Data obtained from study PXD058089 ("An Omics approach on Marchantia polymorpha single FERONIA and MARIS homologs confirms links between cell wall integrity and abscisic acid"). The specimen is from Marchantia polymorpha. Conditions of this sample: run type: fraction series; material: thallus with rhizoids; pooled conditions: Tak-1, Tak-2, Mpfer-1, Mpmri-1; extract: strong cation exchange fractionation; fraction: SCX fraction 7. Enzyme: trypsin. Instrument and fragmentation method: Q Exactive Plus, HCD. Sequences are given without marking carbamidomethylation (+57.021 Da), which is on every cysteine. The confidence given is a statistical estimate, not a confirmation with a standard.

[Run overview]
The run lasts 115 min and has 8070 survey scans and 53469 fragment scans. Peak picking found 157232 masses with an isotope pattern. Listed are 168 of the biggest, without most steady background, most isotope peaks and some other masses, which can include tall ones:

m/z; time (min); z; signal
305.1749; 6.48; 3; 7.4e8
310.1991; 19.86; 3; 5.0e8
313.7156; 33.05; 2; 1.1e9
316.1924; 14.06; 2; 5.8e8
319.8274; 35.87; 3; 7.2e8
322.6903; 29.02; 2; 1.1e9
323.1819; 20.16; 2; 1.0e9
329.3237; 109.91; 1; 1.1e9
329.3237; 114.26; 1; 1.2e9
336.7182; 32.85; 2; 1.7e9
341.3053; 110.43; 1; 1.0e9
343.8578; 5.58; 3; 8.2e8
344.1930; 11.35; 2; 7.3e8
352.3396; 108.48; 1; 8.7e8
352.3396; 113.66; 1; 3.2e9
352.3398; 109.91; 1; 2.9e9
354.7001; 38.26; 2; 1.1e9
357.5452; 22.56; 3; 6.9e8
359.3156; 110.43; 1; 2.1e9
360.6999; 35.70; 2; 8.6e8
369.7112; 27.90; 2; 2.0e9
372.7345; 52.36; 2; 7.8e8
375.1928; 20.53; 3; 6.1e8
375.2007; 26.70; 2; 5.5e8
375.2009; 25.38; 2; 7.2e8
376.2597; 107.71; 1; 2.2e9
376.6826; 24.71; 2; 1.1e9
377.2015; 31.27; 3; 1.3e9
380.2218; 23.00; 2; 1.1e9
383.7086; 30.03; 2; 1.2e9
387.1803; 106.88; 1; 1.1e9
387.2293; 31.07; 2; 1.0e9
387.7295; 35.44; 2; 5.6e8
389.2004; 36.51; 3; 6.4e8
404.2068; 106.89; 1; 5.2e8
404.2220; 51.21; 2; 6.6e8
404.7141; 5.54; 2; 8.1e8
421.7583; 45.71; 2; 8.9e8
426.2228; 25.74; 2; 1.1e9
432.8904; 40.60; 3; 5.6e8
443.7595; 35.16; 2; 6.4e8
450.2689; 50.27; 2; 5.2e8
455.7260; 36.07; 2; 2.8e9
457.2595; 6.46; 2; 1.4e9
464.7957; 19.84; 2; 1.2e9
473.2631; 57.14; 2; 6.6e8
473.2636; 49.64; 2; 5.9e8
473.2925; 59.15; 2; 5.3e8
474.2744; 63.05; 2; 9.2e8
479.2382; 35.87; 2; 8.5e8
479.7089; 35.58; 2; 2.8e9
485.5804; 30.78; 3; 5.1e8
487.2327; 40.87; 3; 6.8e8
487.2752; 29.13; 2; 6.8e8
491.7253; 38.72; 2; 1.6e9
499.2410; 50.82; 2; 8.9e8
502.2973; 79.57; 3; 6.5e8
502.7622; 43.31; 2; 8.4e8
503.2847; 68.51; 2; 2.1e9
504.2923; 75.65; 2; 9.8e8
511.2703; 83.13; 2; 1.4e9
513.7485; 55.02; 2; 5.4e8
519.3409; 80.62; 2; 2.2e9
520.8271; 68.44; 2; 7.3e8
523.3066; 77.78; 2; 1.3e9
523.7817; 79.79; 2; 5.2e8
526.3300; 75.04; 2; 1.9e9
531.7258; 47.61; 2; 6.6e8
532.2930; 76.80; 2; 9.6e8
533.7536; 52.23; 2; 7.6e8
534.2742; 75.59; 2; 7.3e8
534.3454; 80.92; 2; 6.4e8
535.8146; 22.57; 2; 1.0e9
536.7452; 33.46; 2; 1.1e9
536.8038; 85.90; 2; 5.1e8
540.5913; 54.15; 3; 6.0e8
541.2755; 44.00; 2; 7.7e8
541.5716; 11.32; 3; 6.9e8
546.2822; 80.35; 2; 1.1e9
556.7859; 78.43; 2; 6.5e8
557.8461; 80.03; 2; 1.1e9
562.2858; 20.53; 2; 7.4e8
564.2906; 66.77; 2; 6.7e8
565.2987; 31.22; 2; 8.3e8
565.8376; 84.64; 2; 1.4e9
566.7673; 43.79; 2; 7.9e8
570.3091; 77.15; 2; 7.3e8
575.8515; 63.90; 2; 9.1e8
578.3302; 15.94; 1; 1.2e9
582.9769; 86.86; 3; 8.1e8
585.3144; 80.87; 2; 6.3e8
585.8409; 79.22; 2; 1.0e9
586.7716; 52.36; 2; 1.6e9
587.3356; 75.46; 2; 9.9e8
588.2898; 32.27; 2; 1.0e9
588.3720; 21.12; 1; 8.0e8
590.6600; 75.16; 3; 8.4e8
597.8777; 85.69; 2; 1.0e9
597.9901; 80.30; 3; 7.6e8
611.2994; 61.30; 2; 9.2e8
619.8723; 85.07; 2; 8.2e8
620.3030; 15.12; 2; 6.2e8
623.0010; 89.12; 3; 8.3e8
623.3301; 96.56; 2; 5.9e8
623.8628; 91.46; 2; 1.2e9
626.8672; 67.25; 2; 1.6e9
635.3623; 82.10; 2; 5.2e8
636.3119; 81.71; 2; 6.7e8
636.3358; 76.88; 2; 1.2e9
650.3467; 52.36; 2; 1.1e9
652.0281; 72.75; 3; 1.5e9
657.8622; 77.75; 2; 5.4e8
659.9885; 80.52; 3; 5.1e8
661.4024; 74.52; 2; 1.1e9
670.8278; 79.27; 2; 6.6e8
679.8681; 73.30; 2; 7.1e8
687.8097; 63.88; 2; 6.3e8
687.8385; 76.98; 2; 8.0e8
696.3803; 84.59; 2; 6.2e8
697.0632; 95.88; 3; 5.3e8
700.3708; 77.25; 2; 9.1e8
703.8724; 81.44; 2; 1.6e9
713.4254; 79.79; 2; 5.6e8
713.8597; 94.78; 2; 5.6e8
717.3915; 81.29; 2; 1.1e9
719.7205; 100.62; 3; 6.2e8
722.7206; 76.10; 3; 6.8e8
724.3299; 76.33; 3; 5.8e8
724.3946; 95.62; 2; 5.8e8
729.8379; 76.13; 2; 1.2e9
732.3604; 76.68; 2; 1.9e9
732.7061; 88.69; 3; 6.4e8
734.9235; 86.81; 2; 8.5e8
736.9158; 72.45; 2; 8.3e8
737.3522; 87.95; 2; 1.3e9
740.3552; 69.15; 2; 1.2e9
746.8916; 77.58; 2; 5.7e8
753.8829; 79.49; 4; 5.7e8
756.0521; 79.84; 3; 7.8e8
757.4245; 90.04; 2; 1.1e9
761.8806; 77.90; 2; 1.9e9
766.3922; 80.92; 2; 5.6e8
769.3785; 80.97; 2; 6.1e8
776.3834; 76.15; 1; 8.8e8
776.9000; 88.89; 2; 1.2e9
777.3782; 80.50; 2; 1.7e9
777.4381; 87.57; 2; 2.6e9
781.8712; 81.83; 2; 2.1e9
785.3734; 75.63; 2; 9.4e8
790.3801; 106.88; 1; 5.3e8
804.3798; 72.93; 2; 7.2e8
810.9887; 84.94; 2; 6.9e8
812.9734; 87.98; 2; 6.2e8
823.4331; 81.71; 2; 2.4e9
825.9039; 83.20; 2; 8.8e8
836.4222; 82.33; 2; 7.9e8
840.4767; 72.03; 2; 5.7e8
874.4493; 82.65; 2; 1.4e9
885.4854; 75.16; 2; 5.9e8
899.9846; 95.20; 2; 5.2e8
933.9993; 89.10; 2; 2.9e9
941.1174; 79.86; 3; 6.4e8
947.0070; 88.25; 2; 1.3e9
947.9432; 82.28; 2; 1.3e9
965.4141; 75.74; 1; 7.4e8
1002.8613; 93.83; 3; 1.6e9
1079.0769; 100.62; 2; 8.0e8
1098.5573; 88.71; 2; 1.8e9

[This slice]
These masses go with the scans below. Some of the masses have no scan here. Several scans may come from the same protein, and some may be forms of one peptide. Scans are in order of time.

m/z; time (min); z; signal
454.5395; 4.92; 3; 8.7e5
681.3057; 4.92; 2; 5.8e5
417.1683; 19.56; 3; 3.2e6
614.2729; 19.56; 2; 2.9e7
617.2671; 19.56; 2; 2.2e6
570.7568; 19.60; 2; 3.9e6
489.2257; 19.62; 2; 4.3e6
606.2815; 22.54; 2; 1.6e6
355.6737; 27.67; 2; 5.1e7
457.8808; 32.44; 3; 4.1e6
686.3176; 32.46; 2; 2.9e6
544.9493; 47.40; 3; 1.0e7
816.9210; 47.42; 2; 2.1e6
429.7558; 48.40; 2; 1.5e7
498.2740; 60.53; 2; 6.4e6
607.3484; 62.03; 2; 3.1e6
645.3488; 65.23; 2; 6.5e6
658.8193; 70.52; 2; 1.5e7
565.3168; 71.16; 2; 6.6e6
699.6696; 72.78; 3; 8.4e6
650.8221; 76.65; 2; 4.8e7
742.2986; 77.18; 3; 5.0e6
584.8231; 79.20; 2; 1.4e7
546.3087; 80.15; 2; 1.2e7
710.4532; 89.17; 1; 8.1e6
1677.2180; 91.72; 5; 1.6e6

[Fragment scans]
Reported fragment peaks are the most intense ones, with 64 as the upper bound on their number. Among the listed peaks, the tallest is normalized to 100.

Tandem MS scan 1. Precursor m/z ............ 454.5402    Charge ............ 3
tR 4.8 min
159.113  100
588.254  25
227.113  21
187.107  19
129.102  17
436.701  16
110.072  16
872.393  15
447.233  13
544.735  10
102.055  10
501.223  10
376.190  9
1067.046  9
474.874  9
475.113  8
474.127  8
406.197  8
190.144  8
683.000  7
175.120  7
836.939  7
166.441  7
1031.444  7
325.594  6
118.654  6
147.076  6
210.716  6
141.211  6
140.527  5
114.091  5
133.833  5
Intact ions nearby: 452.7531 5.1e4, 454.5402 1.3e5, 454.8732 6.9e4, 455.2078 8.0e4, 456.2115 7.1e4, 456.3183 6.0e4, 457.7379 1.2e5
Sequences that fit:
- SVSSEGGSSHASNR 99%
Matched peaks: 175.12 = y1 +R; 376.19 = y3 +SN; 447.23 = y4 +A; 872.39 = y9; 436.70 = y9(2+); 501.22 = y10(2+) +E; 544.74 = y11(2+) +S; 588.25 = y12(2+) +S; 187.11 = b2 +SV; 159.11 = a2; 102.06 = imm. E; 110.07 = imm. H

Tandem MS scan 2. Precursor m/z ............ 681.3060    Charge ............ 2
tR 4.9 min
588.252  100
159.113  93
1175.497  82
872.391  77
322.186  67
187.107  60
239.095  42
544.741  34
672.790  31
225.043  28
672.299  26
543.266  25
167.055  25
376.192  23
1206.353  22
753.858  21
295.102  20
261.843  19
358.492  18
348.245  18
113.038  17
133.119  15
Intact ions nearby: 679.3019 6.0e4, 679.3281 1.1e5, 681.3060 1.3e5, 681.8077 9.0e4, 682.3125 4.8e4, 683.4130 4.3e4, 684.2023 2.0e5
Same neutral mass as scan 1, in a different charge state and at about the same time. Recurring here: that scan's b2, y3, y9, y11(2+) and y12(2+).
Sequences that fit:
- SVSSEGGSSHASNR 90%
Matched peaks: 376.19 = y3 +SNR; 872.39 = y9; 544.74 = y11(2+) +SE; 1175.50 = y12 +S; 588.25 = y12(2+); 187.11 = b2 +SV; 159.11 = a2; 672.30 = precursor-H2O(2+); 672.79 = precursor-NH3(2+)

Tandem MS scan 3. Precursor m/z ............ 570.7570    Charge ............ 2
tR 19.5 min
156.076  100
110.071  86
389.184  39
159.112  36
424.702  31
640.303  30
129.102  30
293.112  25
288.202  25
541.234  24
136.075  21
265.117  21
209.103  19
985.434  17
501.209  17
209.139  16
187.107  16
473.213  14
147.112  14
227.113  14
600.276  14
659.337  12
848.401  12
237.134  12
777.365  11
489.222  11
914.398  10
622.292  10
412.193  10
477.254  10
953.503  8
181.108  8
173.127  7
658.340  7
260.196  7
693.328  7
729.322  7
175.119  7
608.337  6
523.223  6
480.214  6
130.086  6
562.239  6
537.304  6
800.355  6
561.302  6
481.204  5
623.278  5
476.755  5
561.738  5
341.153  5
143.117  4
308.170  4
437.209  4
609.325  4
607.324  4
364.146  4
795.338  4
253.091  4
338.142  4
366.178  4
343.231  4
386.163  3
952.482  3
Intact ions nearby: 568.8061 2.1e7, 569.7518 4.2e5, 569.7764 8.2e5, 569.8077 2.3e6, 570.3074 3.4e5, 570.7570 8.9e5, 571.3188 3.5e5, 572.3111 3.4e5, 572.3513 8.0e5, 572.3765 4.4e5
Sequences that fit:
- YEAHVEANAH 99%
Matched peaks: 156.08 = y1 +H; 227.11 = y2 +A; 341.15 = y3 +N; 412.19 = y4 +A; 541.23 = y5 +E; 640.30 = y6 +V; 777.37 = y7 +H; 389.18 = y7(2+); 848.40 = y8 +A; 424.70 = y8(2+); 489.22 = y9(2+) +E; 293.11 = b2 +YE; 364.15 = b3 +A; 501.21 = b4 +H; 600.28 = b5 +V; 729.32 = b6 +E; 800.36 = b7 +A; 914.40 = b8 +N; 985.43 = b9 +A; 209.10 = y2-H2O; 523.22 = y5-H2O; 622.29 = y6-H2O; 623.28 = y6-NH3; 480.21 = y9-H2O(2+); 265.12 = a2; 473.21 = a4; 562.24 = precursor-NH3(2+); 209.14 = internal HV-CO; 237.13 = internal HV; 308.17 = internal AHV; 338.14 = internal EAH; 366.18 = internal HVE; 386.16 = internal EANA; 110.07 = imm. H; 136.08 = imm. Y

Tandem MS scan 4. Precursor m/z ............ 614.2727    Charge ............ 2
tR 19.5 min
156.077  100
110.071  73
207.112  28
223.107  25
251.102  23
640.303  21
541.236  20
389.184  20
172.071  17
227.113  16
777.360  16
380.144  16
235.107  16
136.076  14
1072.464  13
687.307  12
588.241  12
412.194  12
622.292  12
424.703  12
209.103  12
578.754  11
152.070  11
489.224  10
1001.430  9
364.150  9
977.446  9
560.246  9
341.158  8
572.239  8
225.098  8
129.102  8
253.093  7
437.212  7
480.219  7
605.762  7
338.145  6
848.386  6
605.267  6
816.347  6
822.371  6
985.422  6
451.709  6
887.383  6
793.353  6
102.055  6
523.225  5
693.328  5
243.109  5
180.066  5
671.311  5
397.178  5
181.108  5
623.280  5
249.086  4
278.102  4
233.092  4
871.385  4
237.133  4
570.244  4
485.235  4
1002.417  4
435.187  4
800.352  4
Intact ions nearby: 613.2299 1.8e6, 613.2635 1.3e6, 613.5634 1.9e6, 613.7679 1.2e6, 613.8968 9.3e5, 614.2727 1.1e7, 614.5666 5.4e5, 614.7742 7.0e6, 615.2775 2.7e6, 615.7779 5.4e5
Sequences that fit: unassigned

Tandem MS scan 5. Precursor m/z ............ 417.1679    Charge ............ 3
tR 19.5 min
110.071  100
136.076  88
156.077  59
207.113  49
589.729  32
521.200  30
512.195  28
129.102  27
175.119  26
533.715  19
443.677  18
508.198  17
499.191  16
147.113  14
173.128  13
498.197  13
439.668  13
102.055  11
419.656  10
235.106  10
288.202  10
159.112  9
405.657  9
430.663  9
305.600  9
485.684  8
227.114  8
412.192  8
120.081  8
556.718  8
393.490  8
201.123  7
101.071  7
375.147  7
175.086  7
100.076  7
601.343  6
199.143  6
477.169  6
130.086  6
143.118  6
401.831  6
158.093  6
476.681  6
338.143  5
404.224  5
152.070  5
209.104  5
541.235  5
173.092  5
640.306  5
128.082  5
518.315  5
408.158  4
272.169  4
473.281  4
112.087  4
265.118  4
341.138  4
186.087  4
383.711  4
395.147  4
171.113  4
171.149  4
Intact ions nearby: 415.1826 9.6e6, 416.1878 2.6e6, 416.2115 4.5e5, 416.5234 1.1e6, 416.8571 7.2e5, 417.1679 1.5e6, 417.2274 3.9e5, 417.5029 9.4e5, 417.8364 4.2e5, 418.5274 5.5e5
Sequences that fit: no confident match

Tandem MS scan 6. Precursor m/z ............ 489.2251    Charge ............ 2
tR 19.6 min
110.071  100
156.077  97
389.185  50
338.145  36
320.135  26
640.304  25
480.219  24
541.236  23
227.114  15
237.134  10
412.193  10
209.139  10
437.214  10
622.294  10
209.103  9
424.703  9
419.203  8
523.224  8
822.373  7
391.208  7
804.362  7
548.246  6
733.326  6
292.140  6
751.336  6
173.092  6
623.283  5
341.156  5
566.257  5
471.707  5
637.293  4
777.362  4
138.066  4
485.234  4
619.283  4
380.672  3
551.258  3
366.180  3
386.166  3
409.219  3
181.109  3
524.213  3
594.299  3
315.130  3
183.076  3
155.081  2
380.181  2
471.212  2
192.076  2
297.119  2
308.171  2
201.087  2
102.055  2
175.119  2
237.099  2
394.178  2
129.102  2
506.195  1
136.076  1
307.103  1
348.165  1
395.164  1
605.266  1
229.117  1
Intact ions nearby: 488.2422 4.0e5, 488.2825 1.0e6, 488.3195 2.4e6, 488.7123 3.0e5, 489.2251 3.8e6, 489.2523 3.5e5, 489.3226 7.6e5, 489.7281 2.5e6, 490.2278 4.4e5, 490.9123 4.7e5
Against scan 3, the neutral mass is about 163.06 Da lighter. The two peak together, so the shorter may have broken off the longer in the ion source. Recurring here: that scan's y2, y3, y4, y5, y6, y7, y7(2+) and y8(2+). Shifted by that mass: that scan's b3 to 201.09 (b2 here), b4 to 338.15 (b3 here), b5 to 437.21 (b4 here), b6 to 566.26 (b5 here), b7 to 637.29 (b6 here).
Sequences that fit:
- EAHVEANAH 99%
Matched peaks: 156.08 = y1 +H; 227.11 = y2 +A; 341.16 = y3 +N; 412.19 = y4 +A; 541.24 = y5 +E; 640.30 = y6 +V; 777.36 = y7 +H; 389.19 = y7(2+); 424.70 = y8(2+) +A; 201.09 = b2 +EA; 338.15 = b3 +H; 437.21 = b4 +V; 566.26 = b5 +E; 637.29 = b6 +A; 751.34 = b7 +N; 822.37 = b8 +A; 138.07 = y1-H2O; 209.10 = y2-H2O; 395.16 = y4-NH3; 523.22 = y5-H2O; 524.21 = y5-NH3; 622.29 = y6-H2O; 623.28 = y6-NH3; 380.18 = y7-H2O(2+); 380.67 = y7-NH3(2+); 183.08 = b2-H2O; 320.14 = b3-H2O; 419.20 = b4-H2O; 548.25 = b5-H2O; 619.28 = b6-H2O; 733.33 = b7-H2O; 804.36 = b8-H2O; 102.06 = a1; 173.09 = a2; 409.22 = a4; 480.22 = precursor-H2O(2+); 209.14 = internal HV-CO; 229.12 = internal VE; 237.13 = internal HV; 297.12 = internal EAN-H2O; 308.17 = internal AHV; 315.13 = internal EAN; 348.17 = internal HVE-H2O; 366.18 = internal HVE; 386.17 = internal EANA; 110.07 = imm. H

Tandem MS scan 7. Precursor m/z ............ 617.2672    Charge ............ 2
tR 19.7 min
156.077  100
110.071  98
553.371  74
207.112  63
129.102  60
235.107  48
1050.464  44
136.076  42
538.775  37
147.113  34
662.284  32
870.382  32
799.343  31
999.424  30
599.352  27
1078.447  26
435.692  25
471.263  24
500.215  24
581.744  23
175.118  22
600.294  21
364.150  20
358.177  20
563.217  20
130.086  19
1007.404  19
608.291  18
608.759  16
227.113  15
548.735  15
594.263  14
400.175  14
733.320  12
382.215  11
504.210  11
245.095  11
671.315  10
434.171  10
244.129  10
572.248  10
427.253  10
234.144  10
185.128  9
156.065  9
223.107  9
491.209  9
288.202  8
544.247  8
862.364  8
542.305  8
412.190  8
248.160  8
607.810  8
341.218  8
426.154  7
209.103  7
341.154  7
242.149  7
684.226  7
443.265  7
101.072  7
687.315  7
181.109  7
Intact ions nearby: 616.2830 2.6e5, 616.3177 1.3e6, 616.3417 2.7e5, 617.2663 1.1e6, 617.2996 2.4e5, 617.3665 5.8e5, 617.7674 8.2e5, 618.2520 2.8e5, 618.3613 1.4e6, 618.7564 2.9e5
Against scan 3, this peptide measures about 93.02 Da heavier. The peaks in common include that scan's y1, y2, y3 and y4. Moved by the same mass, divided by the ion's charge: that scan's b8 to 1007.40 (b9 here), b9 to 1078.45 (b10 here), y7 to 870.38 (y8 here), y7(2+) to 435.69 (y8(2+) here).
Sequences that fit:
- AYEAHVEANAH + a sodium ion in place of a proton (+21.982 Da) (site open) 90%
Matched peaks: 156.08 = y1 +H; 227.11 = y2 +A; 341.15 = y3 +N; 412.19 = y4 +A; 563.22 = y5 +E(+21.98); 662.28 = y6 +V; 799.34 = y7 +H; 400.18 = y7(2+); 870.38 = y8 +A; 435.69 = y8(2+); 999.42 = y9 +E; 500.22 = y9(2+); 581.74 = y10(2+) +Y; 235.11 = b2 +AY; 364.15 = b3 +E; 572.25 = b5 +AH; 671.32 = b6 +V; 1007.40 = b9 +E(+21.98)AN; 504.21 = b9(2+); 1078.45 = b10 +A; 209.10 = y2-H2O; 491.21 = y9-H2O(2+); 207.11 = a2; 544.25 = a5; 1050.46 = a10; 608.76 = precursor-NH3(2+); 110.07 = imm. H; 136.08 = imm. Y

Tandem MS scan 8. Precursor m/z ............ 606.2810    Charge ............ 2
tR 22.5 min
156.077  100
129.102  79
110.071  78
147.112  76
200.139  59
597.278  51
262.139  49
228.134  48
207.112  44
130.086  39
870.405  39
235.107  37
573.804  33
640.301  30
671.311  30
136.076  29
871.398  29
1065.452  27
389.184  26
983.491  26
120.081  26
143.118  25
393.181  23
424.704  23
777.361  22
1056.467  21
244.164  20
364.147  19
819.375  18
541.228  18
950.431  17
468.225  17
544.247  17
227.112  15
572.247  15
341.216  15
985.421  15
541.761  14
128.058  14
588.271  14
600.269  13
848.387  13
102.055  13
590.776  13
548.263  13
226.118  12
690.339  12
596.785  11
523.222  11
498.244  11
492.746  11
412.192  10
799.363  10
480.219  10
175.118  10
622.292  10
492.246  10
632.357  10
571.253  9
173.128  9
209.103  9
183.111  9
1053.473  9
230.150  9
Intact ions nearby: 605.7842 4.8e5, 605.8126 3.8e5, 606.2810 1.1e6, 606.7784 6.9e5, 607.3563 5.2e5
Compared with scan 7, this peptide measures about 21.97 Da lighter. Recurring here: that scan's b2, b3, b5, b6, y1, y2 and y4. Moved by the same mass, divided by the ion's charge: scan 7's b9 to 985.42, b10 to 1056.47, y6 to 640.30, y7 to 777.36, y7(2+) to 389.18.
Sequences that fit:
- AYEAHVEANAH 90%
Matched peaks: 156.08 = y1 +H; 227.11 = y2 +A; 412.19 = y4 +AN; 541.23 = y5 +E; 640.30 = y6 +V; 777.36 = y7 +H; 389.18 = y7(2+); 848.39 = y8 +A; 424.70 = y8(2+); 235.11 = b2 +AY; 364.15 = b3 +E; 572.25 = b5 +AH; 671.31 = b6 +V; 871.40 = b8 +EA; 985.42 = b9 +N; 1056.47 = b10 +A; 209.10 = y2-H2O; 523.22 = y5-H2O; 622.29 = y6-H2O; 480.22 = y9-H2O(2+); 207.11 = a2; 544.25 = a5; 597.28 = precursor-H2O(2+); 102.06 = imm. E; 110.07 = imm. H; 136.08 = imm. Y

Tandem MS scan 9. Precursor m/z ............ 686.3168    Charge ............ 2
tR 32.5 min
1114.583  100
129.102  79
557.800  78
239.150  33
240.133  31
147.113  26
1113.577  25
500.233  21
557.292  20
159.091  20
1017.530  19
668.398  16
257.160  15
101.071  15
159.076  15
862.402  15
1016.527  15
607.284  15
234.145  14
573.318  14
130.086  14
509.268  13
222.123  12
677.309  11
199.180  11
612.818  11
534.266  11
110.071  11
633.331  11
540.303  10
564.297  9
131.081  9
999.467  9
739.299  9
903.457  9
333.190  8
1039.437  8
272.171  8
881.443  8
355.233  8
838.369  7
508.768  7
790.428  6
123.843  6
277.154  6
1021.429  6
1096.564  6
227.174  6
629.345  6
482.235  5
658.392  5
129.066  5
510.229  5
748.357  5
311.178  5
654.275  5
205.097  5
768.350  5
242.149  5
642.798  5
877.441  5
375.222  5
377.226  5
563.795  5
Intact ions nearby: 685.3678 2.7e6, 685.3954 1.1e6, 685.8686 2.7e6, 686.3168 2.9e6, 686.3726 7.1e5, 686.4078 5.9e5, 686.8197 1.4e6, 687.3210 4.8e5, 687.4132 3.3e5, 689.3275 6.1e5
Sequences that fit:
- SAVDHNDVGGSWK 99%
Matched peaks: 147.11 = y1 +K; 333.19 = y2 +W; 534.27 = y5 +GGS; 633.33 = y6 +V; 748.36 = y7 +D; 862.40 = y8 +N; 999.47 = y9 +H; 500.23 = y9(2+); 607.28 = y11(2+) +VD; 642.80 = y12(2+) +A; 159.08 = b2 +SA; 510.23 = b5 +VDH; 739.30 = b7 +ND; 838.37 = b8 +V; 1039.44 = b11 +GGS; 129.10 = y1-H2O; 130.09 = y1-NH3; 240.13 = b3-H2O; 1021.43 = b11-H2O; 131.08 = a2; 482.24 = a5; 677.31 = precursor-H2O(2+); 110.07 = imm. H; 159.09 = imm. W

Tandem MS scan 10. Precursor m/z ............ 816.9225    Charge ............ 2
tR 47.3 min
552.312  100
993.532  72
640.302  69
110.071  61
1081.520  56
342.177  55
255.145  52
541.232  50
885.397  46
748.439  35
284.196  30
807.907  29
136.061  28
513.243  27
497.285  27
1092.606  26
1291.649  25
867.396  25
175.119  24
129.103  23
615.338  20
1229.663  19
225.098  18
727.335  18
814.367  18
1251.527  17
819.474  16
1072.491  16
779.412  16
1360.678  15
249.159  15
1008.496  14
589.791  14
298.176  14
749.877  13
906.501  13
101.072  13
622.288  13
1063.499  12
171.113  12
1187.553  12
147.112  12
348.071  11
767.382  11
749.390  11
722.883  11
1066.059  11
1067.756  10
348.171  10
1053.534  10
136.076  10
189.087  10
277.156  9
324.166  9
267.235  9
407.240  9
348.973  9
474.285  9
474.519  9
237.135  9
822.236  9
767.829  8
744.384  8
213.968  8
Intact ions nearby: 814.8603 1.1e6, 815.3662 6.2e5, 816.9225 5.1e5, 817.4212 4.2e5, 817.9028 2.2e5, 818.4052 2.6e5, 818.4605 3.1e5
Sequences that fit:
- STSQHVSSAPVPISHV 99%
Matched peaks: 255.15 = y2 +HV; 342.18 = y3 +S; 552.31 = y5 +PI; 748.44 = y7 +PV; 819.47 = y8 +A; 906.50 = y9 +S; 993.53 = y10 +S; 1092.61 = y11 +V; 1229.66 = y12 +H; 615.34 = y12(2+); 722.88 = y14(2+) +SQ; 189.09 = b2 +ST; 541.23 = b5 +SQH; 640.30 = b6 +V; 727.34 = b7 +S; 814.37 = b8 +S; 885.40 = b9 +A; 1081.52 = b11 +PV; 589.79 = b12(2+) +P; 1291.65 = b13 +I; 237.14 = y2-H2O; 324.17 = y3-H2O; 622.29 = b6-H2O; 867.40 = b9-H2O; 1063.50 = b11-H2O; 1360.68 = b14-H2O; 749.88 = b15-NH3(2+); 513.24 = a5; 1053.53 = a11; 807.91 = precursor-H2O(2+); 225.10 = internal SH; 298.18 = internal PIS; 101.07 = imm. Q; 110.07 = imm. H

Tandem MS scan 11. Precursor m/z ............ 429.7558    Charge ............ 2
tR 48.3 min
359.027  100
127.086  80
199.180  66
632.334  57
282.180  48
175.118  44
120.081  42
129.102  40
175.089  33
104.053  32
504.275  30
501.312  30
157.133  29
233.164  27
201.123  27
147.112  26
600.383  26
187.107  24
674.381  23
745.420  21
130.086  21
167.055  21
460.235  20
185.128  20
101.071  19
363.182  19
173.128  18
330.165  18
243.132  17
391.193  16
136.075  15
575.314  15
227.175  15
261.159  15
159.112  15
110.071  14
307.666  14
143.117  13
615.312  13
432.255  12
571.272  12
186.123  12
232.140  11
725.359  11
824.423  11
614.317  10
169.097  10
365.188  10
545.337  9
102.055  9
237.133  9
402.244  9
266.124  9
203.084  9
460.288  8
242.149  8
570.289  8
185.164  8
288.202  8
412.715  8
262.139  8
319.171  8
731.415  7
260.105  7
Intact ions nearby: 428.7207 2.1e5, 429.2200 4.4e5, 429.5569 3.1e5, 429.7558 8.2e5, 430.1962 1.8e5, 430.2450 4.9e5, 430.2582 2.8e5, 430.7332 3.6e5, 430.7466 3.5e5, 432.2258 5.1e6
Sequences that fit:
- LLQLTDR 85%
Matched peaks: 175.12 = y1 +R; 391.19 = y3 +TD; 504.28 = y4 +L; 632.33 = y5 +Q; 745.42 = y6 +L; 227.18 = b2 +LL; 615.31 = y5-NH3; 307.67 = y5-H2O(2+); 199.18 = a2; 330.17 = internal LTD; 101.07 = imm. Q

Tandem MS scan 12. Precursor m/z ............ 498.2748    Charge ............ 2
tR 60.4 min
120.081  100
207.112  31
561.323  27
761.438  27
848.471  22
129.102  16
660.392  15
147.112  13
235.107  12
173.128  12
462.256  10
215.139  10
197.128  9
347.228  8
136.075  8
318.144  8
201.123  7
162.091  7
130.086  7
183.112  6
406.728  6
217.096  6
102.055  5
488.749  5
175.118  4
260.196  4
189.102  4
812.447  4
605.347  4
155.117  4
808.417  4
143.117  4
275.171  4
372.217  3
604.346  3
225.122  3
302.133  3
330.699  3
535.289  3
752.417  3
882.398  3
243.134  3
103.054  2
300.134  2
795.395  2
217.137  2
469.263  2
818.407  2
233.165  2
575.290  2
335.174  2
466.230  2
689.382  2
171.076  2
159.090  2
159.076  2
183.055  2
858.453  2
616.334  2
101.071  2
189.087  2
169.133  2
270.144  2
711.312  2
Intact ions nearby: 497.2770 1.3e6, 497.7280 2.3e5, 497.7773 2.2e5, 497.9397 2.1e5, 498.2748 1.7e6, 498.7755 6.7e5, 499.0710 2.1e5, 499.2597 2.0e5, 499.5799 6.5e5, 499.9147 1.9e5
Sequences that fit:
- FSTVVDSLK 99%
Matched peaks: 147.11 = y1 +K; 260.20 = y2 +L; 347.23 = y3 +S; 462.26 = y4 +D; 561.32 = y5 +V; 660.39 = y6 +V; 330.70 = y6(2+); 761.44 = y7 +T; 848.47 = y8 +S; 235.11 = b2 +FS; 129.10 = y1-H2O; 130.09 = y1-NH3; 372.22 = y7-H2O(2+); 217.10 = b2-H2O; 318.14 = b3-H2O; 207.11 = a2; 171.08 = internal ST-H2O; 173.13 = internal TV-CO; 183.11 = internal TV-H2O; 189.09 = internal ST; 201.12 = internal TV; 302.13 = internal VDS; 120.08 = imm. F

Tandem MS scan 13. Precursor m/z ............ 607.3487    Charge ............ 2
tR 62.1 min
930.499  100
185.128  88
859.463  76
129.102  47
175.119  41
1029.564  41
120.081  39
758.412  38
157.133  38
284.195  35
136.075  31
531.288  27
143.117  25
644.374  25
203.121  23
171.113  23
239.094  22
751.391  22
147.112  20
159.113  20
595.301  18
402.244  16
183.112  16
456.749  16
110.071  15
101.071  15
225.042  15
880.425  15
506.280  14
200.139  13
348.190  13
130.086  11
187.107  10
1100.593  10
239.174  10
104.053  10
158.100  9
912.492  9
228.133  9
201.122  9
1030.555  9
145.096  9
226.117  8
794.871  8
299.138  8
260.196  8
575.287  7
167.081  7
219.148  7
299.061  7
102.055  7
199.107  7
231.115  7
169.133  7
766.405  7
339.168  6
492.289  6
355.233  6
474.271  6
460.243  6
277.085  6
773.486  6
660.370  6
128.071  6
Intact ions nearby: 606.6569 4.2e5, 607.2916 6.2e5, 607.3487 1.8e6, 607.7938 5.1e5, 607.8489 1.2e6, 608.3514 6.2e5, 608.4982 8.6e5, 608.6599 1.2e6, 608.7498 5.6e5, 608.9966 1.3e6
Sequences that fit:
- LAVATNLEQVR 99%
Matched peaks: 175.12 = y1 +R; 402.24 = y3 +QV; 531.29 = y4 +E; 644.37 = y5 +L; 758.41 = y6 +N; 859.46 = y7 +T; 930.50 = y8 +A; 1029.56 = y9 +V; 1100.59 = y10 +A; 185.13 = b2 +LA; 284.20 = b3 +V; 355.23 = b4 +A; 912.49 = y8-H2O; 456.75 = y8-H2O(2+); 506.28 = y9-H2O(2+); 157.13 = a2; 143.12 = internal AV-CO; 171.11 = internal AV; 200.14 = internal NL-CO; 228.13 = internal NL; 101.07 = imm. Q; 102.06 = imm. E

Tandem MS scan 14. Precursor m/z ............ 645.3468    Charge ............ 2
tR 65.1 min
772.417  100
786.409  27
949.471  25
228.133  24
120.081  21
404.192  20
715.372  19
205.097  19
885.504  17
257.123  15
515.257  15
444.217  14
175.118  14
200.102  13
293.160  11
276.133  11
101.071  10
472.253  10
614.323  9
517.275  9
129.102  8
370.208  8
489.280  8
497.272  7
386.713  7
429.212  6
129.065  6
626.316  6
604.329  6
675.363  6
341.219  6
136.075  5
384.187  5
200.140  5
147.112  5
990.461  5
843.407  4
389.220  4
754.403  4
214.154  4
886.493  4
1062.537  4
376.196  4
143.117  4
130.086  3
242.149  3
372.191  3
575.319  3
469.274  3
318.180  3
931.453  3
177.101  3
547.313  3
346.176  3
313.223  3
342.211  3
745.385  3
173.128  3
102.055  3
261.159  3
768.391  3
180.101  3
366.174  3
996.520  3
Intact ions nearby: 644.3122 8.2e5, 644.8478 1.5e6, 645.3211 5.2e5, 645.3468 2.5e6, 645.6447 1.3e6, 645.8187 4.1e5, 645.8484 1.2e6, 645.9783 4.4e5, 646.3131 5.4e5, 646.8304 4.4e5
Sequences that fit:
- GGILYATVAPGDR 99%
Matched peaks: 175.12 = y1 +R; 444.22 = y4 +PGD; 515.26 = y5 +A; 614.32 = y6 +V; 715.37 = y7 +T; 786.41 = y8 +A; 949.47 = y9 +Y; 228.13 = b3 +GGI; 341.22 = b4 +L; 575.32 = b6 +YA; 768.39 = y8-H2O; 931.45 = y9-H2O; 200.14 = a3; 313.22 = a4; 136.08 = imm. Y

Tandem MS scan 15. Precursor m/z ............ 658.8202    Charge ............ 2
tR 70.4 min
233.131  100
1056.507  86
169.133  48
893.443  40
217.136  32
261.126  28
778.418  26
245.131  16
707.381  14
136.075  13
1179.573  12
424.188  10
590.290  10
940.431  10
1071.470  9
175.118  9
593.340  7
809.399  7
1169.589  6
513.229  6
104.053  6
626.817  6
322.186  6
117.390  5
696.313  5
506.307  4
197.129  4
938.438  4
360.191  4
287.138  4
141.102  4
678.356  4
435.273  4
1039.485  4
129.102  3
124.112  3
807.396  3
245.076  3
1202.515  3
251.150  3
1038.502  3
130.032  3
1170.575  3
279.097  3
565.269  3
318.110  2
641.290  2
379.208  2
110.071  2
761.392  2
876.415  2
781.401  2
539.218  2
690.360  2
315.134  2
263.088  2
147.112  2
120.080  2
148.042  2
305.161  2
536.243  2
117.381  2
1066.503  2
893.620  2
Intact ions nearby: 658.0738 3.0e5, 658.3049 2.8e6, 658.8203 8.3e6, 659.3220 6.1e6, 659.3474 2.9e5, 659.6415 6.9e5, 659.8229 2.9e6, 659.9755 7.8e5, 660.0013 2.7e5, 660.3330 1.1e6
Sequences that fit:
- M(+15.99)IYDANSALFR 99%
Matched peaks: 175.12 = y1 +R; 322.19 = y2 +F; 435.27 = y3 +L; 506.31 = y4 +A; 593.34 = y5 +S; 707.38 = y6 +N; 778.42 = y7 +A; 893.44 = y8 +D; 1056.51 = y9 +Y; 1169.59 = y10 +I; 261.13 = b2 +M(+15.99)I; 424.19 = b3 +Y; 539.22 = b4 +D; 305.16 = y2-NH3; 690.36 = y6-NH3; 761.39 = y7-NH3; 876.42 = y8-NH3; 1038.50 = y9-H2O; 1039.49 = y9-NH3; 197.13 = b2-CH4SO; 360.19 = b3-CH4SO; 233.13 = a2; 626.82 = precursor-CH4SO(2+); 279.10 = internal YD; 104.05 = imm. M; 120.08 = imm. F; 136.08 = imm. Y

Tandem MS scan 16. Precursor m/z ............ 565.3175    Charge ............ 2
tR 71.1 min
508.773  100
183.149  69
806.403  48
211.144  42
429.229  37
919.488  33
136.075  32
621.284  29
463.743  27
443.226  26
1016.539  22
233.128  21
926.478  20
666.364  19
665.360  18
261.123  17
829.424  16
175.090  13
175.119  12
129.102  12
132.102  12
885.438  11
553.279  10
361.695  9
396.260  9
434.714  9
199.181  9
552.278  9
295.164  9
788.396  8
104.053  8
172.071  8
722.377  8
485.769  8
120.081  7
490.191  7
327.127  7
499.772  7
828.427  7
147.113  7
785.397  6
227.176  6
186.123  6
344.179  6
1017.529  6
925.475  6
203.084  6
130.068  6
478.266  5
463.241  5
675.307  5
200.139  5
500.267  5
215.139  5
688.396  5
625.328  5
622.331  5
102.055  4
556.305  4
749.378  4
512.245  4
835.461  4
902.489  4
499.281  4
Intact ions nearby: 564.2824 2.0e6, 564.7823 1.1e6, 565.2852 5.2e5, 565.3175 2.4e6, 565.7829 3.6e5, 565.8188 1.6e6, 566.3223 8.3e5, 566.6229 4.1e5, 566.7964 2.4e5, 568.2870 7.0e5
Sequences that fit:
- IPIGKPNDYL 99%
Matched peaks: 132.10 = y1 +L; 295.16 = y2 +Y; 621.28 = y5 +PND; 749.38 = y6 +K; 806.40 = y7 +G; 919.49 = y8 +I; 1016.54 = y9 +P; 508.77 = y9(2+); 211.14 = b2 +IP; 835.46 = b8; 499.77 = b9(2+) +Y; 788.40 = y7-H2O; 183.15 = a2; 556.31 = precursor-H2O(2+); 186.12 = internal GK; 327.13 = internal PND; 396.26 = internal PIGK; 490.19 = internal PNDY; 136.08 = imm. Y

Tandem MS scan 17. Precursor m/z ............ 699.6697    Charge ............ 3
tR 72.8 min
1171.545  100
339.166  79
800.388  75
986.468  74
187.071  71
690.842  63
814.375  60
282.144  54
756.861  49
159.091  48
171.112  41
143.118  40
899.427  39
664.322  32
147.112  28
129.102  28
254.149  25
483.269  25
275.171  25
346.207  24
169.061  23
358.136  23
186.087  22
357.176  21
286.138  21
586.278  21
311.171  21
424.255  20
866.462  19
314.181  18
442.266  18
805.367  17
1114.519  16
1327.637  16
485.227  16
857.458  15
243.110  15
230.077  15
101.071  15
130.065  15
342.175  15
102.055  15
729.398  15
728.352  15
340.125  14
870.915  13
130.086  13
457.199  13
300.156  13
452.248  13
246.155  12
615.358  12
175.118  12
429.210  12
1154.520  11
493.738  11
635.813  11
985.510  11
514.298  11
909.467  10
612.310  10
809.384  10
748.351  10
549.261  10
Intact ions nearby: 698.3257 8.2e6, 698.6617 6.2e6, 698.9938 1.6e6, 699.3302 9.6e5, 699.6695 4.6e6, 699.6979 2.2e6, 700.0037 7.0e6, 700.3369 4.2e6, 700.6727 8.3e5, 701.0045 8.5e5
Sequences that fit:
- EGLGLDGGAGVGQWTSEHAGAK 99%
Matched peaks: 147.11 = y1 +K; 275.17 = y3 +GA; 346.21 = y4 +A; 483.27 = y5 +H; 612.31 = y6 +E; 800.39 = y8 +TS; 986.47 = y9 +W; 493.74 = y9(2+); 1114.52 = y10 +Q; 1171.55 = y11 +G; 586.28 = y11(2+); 635.81 = y12(2+) +V; 1327.64 = y13 +G; 664.32 = y13(2+); 728.35 = y15(2+) +GA; 756.86 = y16(2+) +G; 814.38 = y17(2+) +D; 870.92 = y18(2+) +L; 899.43 = y19(2+) +G; 187.07 = b2 +EG; 300.16 = b3 +L; 357.18 = b4 +G; 129.10 = y1-H2O; 130.09 = y1-NH3; 485.23 = y9-NH3(2+); 1154.52 = y11-NH3; 748.35 = y16-NH3(2+); 805.37 = y17-H2O(2+); 169.06 = b2-H2O; 282.14 = b3-H2O; 339.17 = b4-H2O; 452.25 = b5-H2O; 809.38 = b10-H2O; 102.06 = a1; 143.12 = internal GL-CO; 171.11 = internal GL; 186.09 = internal GQ; 230.08 = internal DGG; 243.11 = internal GGAG; 286.14 = internal GLD; 342.18 = internal GVGQ; 101.07 = imm. Q; 159.09 = imm. W

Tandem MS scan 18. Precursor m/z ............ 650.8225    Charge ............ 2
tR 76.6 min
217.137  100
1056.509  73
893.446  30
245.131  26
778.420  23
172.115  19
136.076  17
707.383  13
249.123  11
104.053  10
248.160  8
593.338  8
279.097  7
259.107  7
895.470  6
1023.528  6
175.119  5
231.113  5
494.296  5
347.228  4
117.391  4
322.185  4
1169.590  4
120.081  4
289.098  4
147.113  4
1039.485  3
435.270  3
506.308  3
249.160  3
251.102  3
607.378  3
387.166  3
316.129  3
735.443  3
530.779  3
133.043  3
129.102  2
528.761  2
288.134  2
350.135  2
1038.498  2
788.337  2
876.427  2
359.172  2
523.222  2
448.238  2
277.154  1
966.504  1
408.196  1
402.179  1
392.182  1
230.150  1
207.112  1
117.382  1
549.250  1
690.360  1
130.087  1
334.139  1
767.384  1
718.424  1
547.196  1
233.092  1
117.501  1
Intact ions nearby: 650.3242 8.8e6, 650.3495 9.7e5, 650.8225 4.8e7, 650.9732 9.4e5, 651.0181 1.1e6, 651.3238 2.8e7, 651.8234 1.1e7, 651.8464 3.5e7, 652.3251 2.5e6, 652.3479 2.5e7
Compared with scan 15, this peptide measures about 16.00 Da lighter. The peaks in common include that scan's y3, y4, y5, y6, y7, y8, y9 and y10. Shifted by that mass: that scan's b2 to 245.13, b3 to 408.20, b4 to 523.22.
Sequences that fit:
- MIYDANSALFR 99%
Matched peaks: 175.12 = y1 +R; 322.19 = y2 +F; 435.27 = y3 +L; 506.31 = y4 +A; 593.34 = y5 +S; 707.38 = y6 +N; 778.42 = y7 +A; 893.45 = y8 +D; 1056.51 = y9 +Y; 528.76 = y9(2+); 1169.59 = y10 +I; 245.13 = b2 +MI; 408.20 = b3 +Y; 523.22 = b4 +D; 690.36 = y6-NH3; 876.43 = y8-NH3; 1038.50 = y9-H2O; 1039.49 = y9-NH3; 217.14 = a2; 249.16 = internal IY-CO; 251.10 = internal YD-CO; 277.15 = internal IY; 279.10 = internal YD; 350.14 = internal YDA; 392.18 = internal IYD; 104.05 = imm. M; 120.08 = imm. F; 136.08 = imm. Y

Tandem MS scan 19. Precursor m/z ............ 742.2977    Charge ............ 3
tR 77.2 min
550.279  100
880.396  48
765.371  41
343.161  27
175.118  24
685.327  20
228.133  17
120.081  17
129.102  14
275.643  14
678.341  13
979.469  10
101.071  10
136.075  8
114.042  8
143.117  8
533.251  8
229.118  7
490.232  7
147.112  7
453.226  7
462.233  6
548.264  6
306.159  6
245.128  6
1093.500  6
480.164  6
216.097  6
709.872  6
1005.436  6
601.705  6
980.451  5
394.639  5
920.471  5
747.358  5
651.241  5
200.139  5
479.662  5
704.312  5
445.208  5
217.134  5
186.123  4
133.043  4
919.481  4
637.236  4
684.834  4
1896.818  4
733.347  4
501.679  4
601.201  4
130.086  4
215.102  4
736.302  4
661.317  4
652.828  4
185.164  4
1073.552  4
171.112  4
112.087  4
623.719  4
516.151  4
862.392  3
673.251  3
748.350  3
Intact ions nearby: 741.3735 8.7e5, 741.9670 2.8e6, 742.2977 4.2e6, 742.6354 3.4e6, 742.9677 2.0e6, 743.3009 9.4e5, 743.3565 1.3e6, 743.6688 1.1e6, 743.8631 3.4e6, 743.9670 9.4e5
Sequences that fit: unknown

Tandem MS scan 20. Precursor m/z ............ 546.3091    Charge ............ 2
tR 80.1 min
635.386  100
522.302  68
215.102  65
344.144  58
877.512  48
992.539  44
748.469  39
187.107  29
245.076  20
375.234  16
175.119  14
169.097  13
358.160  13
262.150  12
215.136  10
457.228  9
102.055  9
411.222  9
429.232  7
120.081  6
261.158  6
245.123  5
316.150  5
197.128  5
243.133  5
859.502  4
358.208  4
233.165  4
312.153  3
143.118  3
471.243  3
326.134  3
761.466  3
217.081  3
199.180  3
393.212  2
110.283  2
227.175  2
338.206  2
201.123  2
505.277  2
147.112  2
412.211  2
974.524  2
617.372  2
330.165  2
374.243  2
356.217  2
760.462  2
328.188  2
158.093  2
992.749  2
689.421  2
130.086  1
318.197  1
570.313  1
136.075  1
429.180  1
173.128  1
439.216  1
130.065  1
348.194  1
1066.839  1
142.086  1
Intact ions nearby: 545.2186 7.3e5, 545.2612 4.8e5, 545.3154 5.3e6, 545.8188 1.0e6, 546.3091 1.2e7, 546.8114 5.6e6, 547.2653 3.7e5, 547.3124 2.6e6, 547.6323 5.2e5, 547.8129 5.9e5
Sequences that fit:
- VDEIIFLSR 99%
Matched peaks: 175.12 = y1 +R; 262.15 = y2 +S; 375.23 = y3 +L; 522.30 = y4 +F; 635.39 = y5 +I; 318.20 = y5(2+); 748.47 = y6 +I; 877.51 = y7 +E; 992.54 = y8 +D; 215.10 = b2 +VD; 344.14 = b3 +E; 457.23 = b4 +I; 570.31 = b5 +I; 158.09 = y1-NH3; 245.12 = y2-NH3; 358.21 = y3-NH3; 505.28 = y4-NH3; 617.37 = y5-H2O; 859.50 = y7-H2O; 974.52 = y8-H2O; 326.13 = b3-H2O; 439.22 = b4-H2O; 187.11 = a2; 316.15 = a3; 429.23 = a4; 173.13 = internal LS-CO; 199.18 = internal II-CO; 201.12 = internal LS; 217.08 = internal DE-CO; 227.18 = internal II; 233.17 = internal IF-CO; 243.13 = internal EI; 245.08 = internal DE; 261.16 = internal IF; 338.21 = internal EII-H2O; 348.19 = internal FLS; 356.22 = internal EII; 358.16 = internal DEI; 374.24 = internal IIF; 471.24 = internal DEII; 102.06 = imm. E; 120.08 = imm. F

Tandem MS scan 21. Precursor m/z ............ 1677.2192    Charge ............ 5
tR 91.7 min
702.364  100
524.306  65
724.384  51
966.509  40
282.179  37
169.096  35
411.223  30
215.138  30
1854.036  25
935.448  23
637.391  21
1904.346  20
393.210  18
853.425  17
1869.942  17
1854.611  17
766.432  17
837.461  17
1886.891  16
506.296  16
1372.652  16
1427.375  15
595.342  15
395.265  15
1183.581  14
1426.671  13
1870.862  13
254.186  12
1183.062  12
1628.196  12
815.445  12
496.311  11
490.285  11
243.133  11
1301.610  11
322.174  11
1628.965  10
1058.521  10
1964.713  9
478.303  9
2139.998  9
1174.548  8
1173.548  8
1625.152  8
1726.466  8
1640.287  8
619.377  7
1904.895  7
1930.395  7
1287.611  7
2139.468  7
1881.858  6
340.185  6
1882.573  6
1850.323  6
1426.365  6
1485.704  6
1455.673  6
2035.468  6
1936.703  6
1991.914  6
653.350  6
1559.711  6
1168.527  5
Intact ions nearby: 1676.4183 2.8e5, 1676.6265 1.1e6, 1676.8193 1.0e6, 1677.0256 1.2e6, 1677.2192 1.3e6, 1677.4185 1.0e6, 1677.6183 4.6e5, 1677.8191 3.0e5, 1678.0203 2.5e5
Sequences that fit: not identified

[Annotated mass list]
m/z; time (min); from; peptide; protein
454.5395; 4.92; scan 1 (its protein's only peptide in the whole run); SVSSEGGSSHASNR; EF-hand domain-containing protein (A0A176W2J9) (rests on one peptide)
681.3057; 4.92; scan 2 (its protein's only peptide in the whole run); SVSSEGGSSHASNR; EF-hand domain-containing protein (A0A176W2J9) (rests on one peptide)
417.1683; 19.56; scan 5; not assigned; -
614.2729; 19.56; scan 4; not assigned; -
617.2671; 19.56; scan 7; AYEAHVEANAH plus a sodium ion in place of a proton (+21.982 Da), site not determined; Glycine cleavage system H protein (A0A176WRY6)
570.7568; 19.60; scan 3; YEAHVEANAH; Glycine cleavage system H protein (A0A176WRY6)
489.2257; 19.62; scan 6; EAHVEANAH; Glycine cleavage system H protein (A0A176WRY6)
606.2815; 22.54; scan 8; AYEAHVEANAH; Glycine cleavage system H protein (A0A176WRY6)
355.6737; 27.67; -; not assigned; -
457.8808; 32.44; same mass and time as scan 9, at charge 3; SAVDHNDVGGSWK; D-aminoacyl-tRNA deacylase (A0AAF6AWF4)
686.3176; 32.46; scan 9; SAVDHNDVGGSWK; D-aminoacyl-tRNA deacylase (A0AAF6AWF4)
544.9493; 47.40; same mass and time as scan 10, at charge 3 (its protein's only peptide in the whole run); STSQHVSSAPVPISHV; Cationic amino acid transporter C-terminal domain-containing protein (A0A2R6WJT5) (rests on one peptide)
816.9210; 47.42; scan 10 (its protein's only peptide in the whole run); STSQHVSSAPVPISHV; Cationic amino acid transporter C-terminal domain-containing protein (A0A2R6WJT5) (rests on one peptide)
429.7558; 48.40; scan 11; LLQLTDR; D-aminoacyl-tRNA deacylase (A0AAF6AWF4)
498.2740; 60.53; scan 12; FSTVVDSLK; Glycine cleavage system H protein (A0A176WRY6)
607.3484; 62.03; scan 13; LAVATNLEQVR; U3 small nucleolar RNA-associated protein 13 C-terminal domain-containing protein (A0A176VY47)
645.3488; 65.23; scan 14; GGILYATVAPGDR; U3 small nucleolar RNA-associated protein 13 C-terminal domain-containing protein (A0A176VY47)
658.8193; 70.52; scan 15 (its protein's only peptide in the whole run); M(+15.99)IYDANSALFR; Wound-responsive family protein (A0A176VJ82) (rests on one peptide)
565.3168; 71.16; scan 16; IPIGKPNDYL; D-aminoacyl-tRNA deacylase (A0AAF6AWF4)
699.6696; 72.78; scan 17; EGLGLDGGAGVGQWTSEHAGAK; D-aminoacyl-tRNA deacylase (A0AAF6AWF4)
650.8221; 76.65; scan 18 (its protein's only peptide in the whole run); MIYDANSALFR; Wound-responsive family protein (A0A176VJ82) (rests on one peptide)
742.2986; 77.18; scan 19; not assigned; -
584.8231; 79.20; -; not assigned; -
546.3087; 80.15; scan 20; VDEIIFLSR; D-aminoacyl-tRNA deacylase (A0AAF6AWF4)
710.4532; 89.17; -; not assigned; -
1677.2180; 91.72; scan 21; not assigned; -

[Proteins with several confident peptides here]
- Scans 3, 6, 7, 8 and 12: 4 peptides of Glycine cleavage system H protein (AXG93_1356s1060, A0A176WRY6). These scans cover residues 35-43 and 155-165 of its 165 residues.
- Scans 9, 11, 16, 17 and 20: 5 peptides of D-aminoacyl-tRNA deacylase (Mp_3g01800, A0AAF6AWF4). These scans cover residues 60-66, 85-93, 199-220, 270-282 and 327-336 of its 336 residues.
- Scans 13 and 14: 2 peptides of U3 small nucleolar RNA-associated protein 13 C-terminal domain-containing protein (AXG93_1163s1100, A0A176VY47). These scans cover residues 298-310 and 361-371 of its 904 residues.